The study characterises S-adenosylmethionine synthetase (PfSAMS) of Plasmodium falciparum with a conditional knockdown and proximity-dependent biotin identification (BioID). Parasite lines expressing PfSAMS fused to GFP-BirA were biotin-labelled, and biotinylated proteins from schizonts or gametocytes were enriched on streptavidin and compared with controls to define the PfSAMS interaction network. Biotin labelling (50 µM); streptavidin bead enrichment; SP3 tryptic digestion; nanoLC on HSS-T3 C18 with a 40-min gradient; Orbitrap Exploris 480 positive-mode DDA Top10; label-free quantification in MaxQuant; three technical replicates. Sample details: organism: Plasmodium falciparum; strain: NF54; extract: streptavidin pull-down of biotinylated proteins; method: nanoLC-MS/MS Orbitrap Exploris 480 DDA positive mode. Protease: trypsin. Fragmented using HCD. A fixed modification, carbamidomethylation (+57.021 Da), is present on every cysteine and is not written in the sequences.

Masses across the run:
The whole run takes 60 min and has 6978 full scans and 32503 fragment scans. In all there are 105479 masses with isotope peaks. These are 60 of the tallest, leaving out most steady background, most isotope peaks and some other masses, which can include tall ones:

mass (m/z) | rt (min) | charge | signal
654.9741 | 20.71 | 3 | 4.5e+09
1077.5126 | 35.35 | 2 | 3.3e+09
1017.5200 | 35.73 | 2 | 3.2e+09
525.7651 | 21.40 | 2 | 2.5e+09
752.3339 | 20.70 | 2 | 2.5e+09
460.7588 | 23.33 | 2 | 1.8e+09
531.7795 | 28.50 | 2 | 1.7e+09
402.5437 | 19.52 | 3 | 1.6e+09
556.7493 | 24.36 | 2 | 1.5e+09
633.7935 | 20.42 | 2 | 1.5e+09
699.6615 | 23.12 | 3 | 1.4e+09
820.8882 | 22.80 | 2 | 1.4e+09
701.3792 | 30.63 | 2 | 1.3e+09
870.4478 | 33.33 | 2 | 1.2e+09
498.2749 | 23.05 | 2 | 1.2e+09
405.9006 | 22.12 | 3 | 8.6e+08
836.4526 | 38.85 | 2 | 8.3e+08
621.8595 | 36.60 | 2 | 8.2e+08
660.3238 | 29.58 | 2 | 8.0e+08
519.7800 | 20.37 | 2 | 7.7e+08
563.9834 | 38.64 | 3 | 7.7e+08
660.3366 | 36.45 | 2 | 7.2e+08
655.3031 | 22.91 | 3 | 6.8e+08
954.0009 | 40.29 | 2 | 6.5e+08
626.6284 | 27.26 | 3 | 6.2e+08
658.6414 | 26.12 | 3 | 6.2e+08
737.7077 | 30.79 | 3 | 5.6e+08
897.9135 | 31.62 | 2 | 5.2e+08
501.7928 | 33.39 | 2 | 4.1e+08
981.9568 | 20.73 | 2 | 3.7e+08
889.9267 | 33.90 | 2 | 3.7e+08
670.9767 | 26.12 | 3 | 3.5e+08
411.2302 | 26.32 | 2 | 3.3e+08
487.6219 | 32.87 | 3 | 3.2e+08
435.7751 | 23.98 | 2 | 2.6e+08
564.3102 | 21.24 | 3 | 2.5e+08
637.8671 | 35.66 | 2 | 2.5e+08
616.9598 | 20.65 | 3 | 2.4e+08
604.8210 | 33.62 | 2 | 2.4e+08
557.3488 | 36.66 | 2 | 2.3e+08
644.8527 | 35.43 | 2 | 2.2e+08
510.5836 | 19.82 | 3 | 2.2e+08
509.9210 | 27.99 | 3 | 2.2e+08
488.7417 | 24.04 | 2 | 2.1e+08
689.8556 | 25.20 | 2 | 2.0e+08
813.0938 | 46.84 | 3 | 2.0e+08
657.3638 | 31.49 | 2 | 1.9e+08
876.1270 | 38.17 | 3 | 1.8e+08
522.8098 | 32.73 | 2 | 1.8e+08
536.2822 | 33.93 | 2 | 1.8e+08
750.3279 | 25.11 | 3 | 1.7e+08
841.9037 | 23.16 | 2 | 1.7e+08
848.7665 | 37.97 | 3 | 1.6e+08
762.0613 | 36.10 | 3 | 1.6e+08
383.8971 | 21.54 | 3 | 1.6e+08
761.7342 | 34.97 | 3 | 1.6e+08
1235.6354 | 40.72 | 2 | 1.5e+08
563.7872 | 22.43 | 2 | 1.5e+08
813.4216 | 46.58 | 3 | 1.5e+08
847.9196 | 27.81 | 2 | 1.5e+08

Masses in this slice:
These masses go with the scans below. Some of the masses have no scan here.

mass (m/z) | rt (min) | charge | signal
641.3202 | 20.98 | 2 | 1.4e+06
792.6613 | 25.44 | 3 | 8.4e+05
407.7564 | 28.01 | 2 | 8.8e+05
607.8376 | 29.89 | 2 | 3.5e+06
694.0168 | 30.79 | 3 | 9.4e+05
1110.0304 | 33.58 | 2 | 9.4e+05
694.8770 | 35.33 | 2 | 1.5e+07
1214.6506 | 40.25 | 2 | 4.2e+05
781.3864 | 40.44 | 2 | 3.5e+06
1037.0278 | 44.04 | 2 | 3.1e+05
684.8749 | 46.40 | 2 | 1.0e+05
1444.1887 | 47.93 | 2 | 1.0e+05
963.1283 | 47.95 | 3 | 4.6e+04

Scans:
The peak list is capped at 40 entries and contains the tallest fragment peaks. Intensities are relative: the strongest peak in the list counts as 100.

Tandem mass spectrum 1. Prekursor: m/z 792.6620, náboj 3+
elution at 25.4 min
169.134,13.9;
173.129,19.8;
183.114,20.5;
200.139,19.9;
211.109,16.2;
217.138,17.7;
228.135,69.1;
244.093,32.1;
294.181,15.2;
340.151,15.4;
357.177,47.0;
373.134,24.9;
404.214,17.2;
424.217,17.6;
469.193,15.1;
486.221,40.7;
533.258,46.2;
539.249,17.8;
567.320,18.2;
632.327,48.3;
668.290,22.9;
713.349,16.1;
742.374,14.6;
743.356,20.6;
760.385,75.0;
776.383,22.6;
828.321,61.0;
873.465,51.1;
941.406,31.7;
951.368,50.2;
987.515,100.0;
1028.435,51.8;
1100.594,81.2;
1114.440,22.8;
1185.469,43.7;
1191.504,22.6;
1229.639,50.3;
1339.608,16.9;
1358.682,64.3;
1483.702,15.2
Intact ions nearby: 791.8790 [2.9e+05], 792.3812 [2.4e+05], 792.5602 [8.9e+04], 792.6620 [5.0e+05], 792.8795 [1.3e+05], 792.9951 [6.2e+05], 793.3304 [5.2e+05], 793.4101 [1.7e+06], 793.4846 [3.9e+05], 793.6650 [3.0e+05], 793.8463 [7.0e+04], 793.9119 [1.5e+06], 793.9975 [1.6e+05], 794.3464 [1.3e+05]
Proposed peptides:
- KEDFSNDDYAYSLCEDNYK 99%
Marked peaks:
mz,ion
828.32,y6
1028.44,y8
951.37,b8
1185.47,b10
941.41,y7
668.29,y5
1114.44,b9
1191.50,y9
539.25,y4
424.22,y3

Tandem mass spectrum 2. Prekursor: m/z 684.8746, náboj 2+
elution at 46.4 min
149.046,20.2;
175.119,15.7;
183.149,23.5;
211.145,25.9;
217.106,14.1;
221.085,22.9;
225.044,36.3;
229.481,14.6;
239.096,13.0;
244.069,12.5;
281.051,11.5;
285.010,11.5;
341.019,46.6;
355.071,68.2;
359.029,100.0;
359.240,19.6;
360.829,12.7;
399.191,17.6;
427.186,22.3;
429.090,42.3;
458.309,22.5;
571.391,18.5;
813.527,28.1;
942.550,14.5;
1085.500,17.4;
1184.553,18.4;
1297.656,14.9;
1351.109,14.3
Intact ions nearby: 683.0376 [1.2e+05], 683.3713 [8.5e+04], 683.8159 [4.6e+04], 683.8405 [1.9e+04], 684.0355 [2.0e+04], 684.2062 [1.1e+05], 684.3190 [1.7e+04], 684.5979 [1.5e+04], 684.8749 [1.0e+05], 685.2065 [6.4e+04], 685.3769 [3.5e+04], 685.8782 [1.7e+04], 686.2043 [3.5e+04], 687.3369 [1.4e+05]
Proposed peptides:
- [Gln->pyro-Glu]-QDSLEELIVAIR 99%
Marked peaks:
mz,ion
813.53,y7
458.31,y4
427.19,b4
359.24,y3
571.39,y5
175.12,y1
942.55,y8

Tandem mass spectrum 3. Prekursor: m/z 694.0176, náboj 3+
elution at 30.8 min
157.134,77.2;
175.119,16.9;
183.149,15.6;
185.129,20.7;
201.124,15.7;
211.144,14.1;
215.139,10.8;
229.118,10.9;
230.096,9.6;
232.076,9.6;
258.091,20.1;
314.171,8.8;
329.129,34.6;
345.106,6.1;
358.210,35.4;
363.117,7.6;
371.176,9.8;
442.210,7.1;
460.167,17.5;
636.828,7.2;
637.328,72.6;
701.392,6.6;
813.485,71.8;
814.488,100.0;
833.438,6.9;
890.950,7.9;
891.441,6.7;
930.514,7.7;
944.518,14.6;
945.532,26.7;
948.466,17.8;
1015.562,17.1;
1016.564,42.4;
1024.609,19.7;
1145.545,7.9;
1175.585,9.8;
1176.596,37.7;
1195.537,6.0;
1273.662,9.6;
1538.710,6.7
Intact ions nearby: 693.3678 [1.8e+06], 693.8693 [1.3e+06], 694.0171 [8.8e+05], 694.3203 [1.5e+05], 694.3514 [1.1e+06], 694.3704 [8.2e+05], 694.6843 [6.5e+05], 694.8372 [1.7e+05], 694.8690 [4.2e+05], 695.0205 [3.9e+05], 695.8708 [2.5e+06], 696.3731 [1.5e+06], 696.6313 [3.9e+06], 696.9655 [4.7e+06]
Proposed peptides:
- ALDDNFQDHPILLTEPNK 90%
Marked peaks:
mz,ion
157.13,a2
358.21,y3
185.13,b2
1024.61,y9
948.47,y16(2+)
890.95,y15(2+)
833.44,y14(2+)
701.39,y6
345.11,DDN internal

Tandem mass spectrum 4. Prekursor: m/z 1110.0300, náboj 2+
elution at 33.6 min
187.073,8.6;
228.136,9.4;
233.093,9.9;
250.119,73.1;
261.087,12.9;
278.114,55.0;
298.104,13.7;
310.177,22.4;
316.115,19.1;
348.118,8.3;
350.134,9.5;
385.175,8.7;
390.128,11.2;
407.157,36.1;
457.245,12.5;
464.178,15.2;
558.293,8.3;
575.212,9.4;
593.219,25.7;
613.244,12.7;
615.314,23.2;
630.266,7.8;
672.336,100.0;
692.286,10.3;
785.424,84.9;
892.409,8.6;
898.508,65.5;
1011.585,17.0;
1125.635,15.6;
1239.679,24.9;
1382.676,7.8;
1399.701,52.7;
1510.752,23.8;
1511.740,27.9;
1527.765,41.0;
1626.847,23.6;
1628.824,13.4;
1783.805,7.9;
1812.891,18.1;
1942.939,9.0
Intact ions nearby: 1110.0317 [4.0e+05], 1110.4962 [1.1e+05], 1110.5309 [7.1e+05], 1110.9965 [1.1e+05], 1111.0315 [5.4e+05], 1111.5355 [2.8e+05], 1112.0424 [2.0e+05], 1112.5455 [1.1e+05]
Proposed peptides:
- NYEGEVQCNNIILGGTFYK 99%
Marked peaks:
mz,ion
672.34,y6
785.42,y7
250.12,a2
898.51,y8
278.11,b2
1399.70,y12
1527.77,y13
407.16,b3
593.22,b5
1239.68,y11
1510.75,y13-NH3
1626.85,y14
615.31,y5
310.18,y2
316.12,EGE internal
1812.89,y16
1011.59,y9
1125.64,y10
464.18,b4
298.10,EGE-H2O internal
261.09,b2-NH3
457.25,y3
390.13,b3-NH3
692.29,b6
350.13,YEG internal
575.21,b5-H2O
228.14,VQ internal
187.07,EG internal
558.29,y4
1382.68,y12-NH3

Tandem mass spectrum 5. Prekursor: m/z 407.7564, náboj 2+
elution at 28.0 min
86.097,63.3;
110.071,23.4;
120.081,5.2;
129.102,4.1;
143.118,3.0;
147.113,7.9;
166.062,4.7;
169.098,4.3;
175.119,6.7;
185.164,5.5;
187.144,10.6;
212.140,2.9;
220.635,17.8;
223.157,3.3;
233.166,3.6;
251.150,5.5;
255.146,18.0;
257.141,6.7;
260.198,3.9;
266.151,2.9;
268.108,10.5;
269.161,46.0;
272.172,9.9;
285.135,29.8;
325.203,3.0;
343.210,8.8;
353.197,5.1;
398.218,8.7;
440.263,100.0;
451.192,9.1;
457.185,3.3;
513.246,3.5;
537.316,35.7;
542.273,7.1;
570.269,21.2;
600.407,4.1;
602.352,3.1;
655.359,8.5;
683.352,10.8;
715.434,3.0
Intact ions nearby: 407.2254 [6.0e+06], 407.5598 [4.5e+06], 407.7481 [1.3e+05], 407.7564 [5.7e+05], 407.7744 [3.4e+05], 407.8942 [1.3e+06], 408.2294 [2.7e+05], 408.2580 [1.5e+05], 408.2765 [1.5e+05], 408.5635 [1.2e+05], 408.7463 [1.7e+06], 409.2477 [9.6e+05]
Proposed peptides:
- DVLNILK 55%
- something unlisted 45%
Marked peaks:
mz,ion
86.10,imm L/I
147.11,y1
129.10,y1-H2O
600.41,y5
260.20,y2
Probable second peptide in the scan: FHLDGIPPAPR, 3+, precursor 407.23. Ions: y1 175.12, y2 272.17, b2 285.14, y3 343.21, b3 398.22, y4 440.26, b4 513.25, y5 537.32, b5 570.27, b6 683.35

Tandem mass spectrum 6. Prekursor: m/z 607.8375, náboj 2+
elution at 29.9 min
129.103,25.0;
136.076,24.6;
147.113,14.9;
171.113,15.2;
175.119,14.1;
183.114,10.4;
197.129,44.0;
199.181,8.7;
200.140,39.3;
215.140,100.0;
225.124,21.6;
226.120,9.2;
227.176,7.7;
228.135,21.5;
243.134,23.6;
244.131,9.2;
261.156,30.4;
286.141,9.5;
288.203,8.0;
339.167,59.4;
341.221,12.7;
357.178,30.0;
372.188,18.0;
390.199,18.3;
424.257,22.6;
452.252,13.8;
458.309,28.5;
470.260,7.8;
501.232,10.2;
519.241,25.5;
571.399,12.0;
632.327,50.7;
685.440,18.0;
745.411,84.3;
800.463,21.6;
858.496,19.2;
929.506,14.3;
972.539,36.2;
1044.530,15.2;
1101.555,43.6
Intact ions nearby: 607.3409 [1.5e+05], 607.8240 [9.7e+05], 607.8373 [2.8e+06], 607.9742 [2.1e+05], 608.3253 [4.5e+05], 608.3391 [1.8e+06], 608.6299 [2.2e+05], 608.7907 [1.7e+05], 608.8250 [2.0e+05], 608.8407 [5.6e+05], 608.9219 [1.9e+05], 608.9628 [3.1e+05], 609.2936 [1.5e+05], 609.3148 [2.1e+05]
Proposed peptides:
- EINILLEENK 99%
Marked peaks:
mz,ion
215.14,a2
745.41,y6
339.17,b3-H2O
632.33,y5
200.14,IN-CO internal
972.54,y8
261.16,y2
357.18,b3
519.24,y4
129.10,y1-H2O
243.13,b2
225.12,b2-H2O
228.14,IN internal
858.50,y7
390.20,y3
372.19,y3-H2O
147.11,y1
452.25,b4-H2O
341.22,INI internal
501.23,y4-H2O
244.13,y2-NH3
199.18,IL-CO internal
470.26,b4
227.18,IL internal
Probable second peptide in the scan: LGDEDNLGLLR, 2+, precursor 607.82. Ions: b2 171.11, y1 175.12, b3 286.14, y2 288.20, y4 458.31, y6 685.44, y7 800.46, y8 929.51, y9 1044.53, y10 1101.56

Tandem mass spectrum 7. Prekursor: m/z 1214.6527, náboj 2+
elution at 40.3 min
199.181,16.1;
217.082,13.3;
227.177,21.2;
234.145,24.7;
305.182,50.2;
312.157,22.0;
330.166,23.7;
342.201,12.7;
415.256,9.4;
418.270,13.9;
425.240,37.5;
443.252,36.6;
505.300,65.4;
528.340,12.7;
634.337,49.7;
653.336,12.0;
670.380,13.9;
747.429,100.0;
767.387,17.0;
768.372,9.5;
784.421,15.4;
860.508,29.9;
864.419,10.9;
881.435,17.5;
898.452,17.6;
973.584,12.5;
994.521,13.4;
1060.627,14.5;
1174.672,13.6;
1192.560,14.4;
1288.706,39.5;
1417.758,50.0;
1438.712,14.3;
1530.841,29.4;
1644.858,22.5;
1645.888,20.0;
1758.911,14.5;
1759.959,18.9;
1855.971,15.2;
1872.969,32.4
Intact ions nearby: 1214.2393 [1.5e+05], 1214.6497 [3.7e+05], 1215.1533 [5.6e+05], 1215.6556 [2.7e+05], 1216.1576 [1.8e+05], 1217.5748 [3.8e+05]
Proposed peptides:
- ILDTLNNNLENNSLILESIASK 99%
Marked peaks:
mz,ion
747.43,y7
505.30,y5
305.18,y3
1417.76,y13
634.34,y6
1288.71,y12
425.24,b4-H2O
443.25,b4
1872.97,y17
860.51,y8
1530.84,y14
234.15,y2
330.17,LDT internal
1644.86,y15
312.16,LDT-H2O internal
227.18,b2
898.45,b8
881.44,b8-NH3
767.39,b7-NH3
199.18,a2
784.42,b7
1855.97,y17-NH3
1060.63,y10
1758.91,y16
418.27,y4
670.38,b6
1174.67,y11
994.52,b9-NH3
217.08,DT internal
342.20,b3
973.58,y9
415.26,a4

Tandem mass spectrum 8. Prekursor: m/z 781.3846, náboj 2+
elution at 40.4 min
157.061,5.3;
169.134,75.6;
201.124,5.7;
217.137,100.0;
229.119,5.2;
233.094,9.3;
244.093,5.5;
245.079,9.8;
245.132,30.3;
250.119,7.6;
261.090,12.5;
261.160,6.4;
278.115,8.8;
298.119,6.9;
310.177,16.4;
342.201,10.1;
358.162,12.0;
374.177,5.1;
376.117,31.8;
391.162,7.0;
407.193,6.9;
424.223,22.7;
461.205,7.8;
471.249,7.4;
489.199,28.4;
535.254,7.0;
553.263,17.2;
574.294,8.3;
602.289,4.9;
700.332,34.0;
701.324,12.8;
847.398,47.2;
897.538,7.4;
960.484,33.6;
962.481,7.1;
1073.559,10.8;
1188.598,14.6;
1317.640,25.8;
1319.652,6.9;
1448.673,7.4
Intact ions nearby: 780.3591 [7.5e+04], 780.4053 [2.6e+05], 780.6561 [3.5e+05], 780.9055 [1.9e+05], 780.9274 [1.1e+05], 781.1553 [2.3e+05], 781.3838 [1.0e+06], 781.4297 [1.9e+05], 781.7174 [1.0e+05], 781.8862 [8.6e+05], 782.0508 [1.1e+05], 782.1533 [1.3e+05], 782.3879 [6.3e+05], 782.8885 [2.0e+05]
Proposed peptides:
- IMEDILFFENYK 99%
Marked peaks:
mz,ion
217.14,a2
847.40,y6
700.33,y5
960.48,y7
376.12,MED internal
245.13,b2
489.20,b4
1317.64,y10
424.22,y3
553.26,y4
310.18,y2
1188.60,y9
261.09,ME internal
358.16,EDI internal
1073.56,y8
342.20,DIL internal
245.08,ED internal
233.09,ME-CO internal
278.12,NY internal
574.29,a5
461.21,a4
250.12,NY-CO internal
1448.67,y11
471.25,EDIL internal
535.25,y4-H2O
391.16,FEN internal
407.19,y3-NH3
261.16,LF internal
201.12,DI-CO internal
244.09,EN internal
229.12,DI internal
374.18,b3
602.29,b5

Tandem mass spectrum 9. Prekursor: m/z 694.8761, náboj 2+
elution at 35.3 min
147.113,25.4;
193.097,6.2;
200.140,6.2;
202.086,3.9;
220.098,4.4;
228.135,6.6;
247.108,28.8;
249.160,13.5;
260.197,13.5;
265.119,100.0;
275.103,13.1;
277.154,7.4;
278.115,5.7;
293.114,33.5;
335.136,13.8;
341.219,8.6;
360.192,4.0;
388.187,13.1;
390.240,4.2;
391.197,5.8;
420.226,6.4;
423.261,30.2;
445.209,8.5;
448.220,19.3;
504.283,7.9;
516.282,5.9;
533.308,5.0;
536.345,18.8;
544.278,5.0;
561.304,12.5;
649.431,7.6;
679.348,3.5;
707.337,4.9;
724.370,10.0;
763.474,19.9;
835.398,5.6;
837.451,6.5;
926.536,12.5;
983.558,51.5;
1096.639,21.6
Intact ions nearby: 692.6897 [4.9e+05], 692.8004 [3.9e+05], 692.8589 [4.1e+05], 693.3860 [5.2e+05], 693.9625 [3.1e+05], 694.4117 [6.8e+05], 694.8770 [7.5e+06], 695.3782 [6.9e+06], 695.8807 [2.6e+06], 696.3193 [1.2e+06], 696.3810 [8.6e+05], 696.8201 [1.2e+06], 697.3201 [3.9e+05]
Proposed peptides:
- EYLGYNIIYIK 99%
Marked peaks:
mz,ion
265.12,a2
983.56,y8
293.11,b2
423.26,y3
147.11,y1
1096.64,y9
763.47,y6
448.22,LGYN internal
536.35,y4
335.14,GYN internal
260.20,y2
249.16,YL-CO internal
275.10,b2-H2O
388.19,b3-H2O
926.54,y7
341.22,NII internal
445.21,b4-H2O
504.28,YNII internal
649.43,y5
277.15,YL internal
228.14,NI internal
200.14,NI-CO internal
391.20,YNI internal
278.12,YN internal
835.40,b7-H2O
390.24,IIY internal

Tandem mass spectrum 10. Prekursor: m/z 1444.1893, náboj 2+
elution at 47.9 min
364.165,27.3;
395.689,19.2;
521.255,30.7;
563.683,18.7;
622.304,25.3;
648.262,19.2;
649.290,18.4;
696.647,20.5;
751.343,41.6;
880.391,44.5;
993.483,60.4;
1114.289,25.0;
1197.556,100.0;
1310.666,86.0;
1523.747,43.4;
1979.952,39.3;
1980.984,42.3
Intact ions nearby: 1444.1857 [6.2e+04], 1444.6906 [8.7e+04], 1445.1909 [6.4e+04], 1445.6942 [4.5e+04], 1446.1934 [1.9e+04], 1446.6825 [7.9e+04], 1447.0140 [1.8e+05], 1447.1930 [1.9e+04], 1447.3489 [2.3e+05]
Proposed peptides:
- FNEEQFLNDNLNVLGFLEETTSGEK 90%
Marked peaks:
mz,ion
1197.56,y11
1310.67,y12
993.48,y9
880.39,y8
1523.75,y14
751.34,y7
1979.95,y18
521.26,y5
622.30,y6
648.26,b5

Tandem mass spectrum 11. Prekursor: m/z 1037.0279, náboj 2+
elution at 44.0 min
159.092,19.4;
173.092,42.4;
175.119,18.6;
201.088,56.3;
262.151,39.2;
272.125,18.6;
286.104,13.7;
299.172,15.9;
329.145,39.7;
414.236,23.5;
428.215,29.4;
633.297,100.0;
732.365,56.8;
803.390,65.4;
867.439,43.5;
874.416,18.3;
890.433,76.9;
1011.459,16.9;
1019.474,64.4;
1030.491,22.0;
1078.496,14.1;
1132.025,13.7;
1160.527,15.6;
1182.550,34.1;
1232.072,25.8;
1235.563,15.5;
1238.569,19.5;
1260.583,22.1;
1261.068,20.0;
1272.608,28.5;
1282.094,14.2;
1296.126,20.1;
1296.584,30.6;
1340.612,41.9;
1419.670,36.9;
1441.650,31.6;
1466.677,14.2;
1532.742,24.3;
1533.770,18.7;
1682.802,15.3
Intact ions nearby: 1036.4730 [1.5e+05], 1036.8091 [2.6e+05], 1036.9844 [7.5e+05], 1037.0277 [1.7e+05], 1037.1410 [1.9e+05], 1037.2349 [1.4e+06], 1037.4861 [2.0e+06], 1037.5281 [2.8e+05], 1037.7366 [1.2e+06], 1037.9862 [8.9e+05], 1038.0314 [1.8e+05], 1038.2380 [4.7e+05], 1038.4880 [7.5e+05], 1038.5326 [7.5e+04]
Proposed peptides:
- NALEILFNQYPGFYEVR 99%
Marked peaks:
mz,ion
867.44,y7
1419.67,y11
428.22,b4
1272.61,y10
1532.74,y12
1030.49,y8
175.12,y1
299.17,b3

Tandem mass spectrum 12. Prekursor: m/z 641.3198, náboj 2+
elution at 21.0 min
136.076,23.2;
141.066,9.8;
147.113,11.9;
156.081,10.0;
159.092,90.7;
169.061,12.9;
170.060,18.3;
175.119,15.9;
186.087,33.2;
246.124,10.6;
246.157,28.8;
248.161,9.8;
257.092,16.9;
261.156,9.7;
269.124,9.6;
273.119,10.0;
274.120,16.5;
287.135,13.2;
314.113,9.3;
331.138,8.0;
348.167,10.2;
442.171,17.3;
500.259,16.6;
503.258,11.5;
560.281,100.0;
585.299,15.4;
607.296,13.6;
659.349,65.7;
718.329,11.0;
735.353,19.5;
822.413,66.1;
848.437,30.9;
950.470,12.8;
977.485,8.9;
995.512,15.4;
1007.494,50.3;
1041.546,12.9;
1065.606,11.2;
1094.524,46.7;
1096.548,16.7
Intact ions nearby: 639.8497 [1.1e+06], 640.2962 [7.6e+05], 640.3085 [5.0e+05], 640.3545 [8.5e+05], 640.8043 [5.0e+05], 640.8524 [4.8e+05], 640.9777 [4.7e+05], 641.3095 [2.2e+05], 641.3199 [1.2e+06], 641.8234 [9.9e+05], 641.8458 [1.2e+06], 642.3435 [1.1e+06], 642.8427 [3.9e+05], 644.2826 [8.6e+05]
Proposed peptides:
- ANTFIQTEETK 99%
Marked peaks:
mz,ion
186.09,b2
848.44,y7
735.35,y6
1096.55,y9
995.51,y8
607.30,y5
287.14,b3
169.06,b2-NH3
147.11,y1
718.33,y6-NH3
248.16,y2
269.12,b3-H2O

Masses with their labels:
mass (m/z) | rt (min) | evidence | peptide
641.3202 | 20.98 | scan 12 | ANTFIQTEETK
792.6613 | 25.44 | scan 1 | KEDFSNDDYAYSLCEDNYK
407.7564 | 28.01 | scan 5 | DVLNILK (uncertain)
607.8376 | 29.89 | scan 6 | EINILLEENK
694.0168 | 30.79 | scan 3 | ALDDNFQDHPILLTEPNK
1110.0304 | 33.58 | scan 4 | NYEGEVQCNNIILGGTFYK
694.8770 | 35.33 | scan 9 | EYLGYNIIYIK
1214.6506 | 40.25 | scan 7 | ILDTLNNNLENNSLILESIASK
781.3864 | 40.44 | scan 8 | IMEDILFFENYK
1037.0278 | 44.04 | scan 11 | NALEILFNQYPGFYEVR
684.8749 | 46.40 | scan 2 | [Gln->pyro-Glu]-QDSLEELIVAIR
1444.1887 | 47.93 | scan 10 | FNEEQFLNDNLNVLGFLEETTSGEK
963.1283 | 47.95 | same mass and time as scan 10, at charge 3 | FNEEQFLNDNLNVLGFLEETTSGEK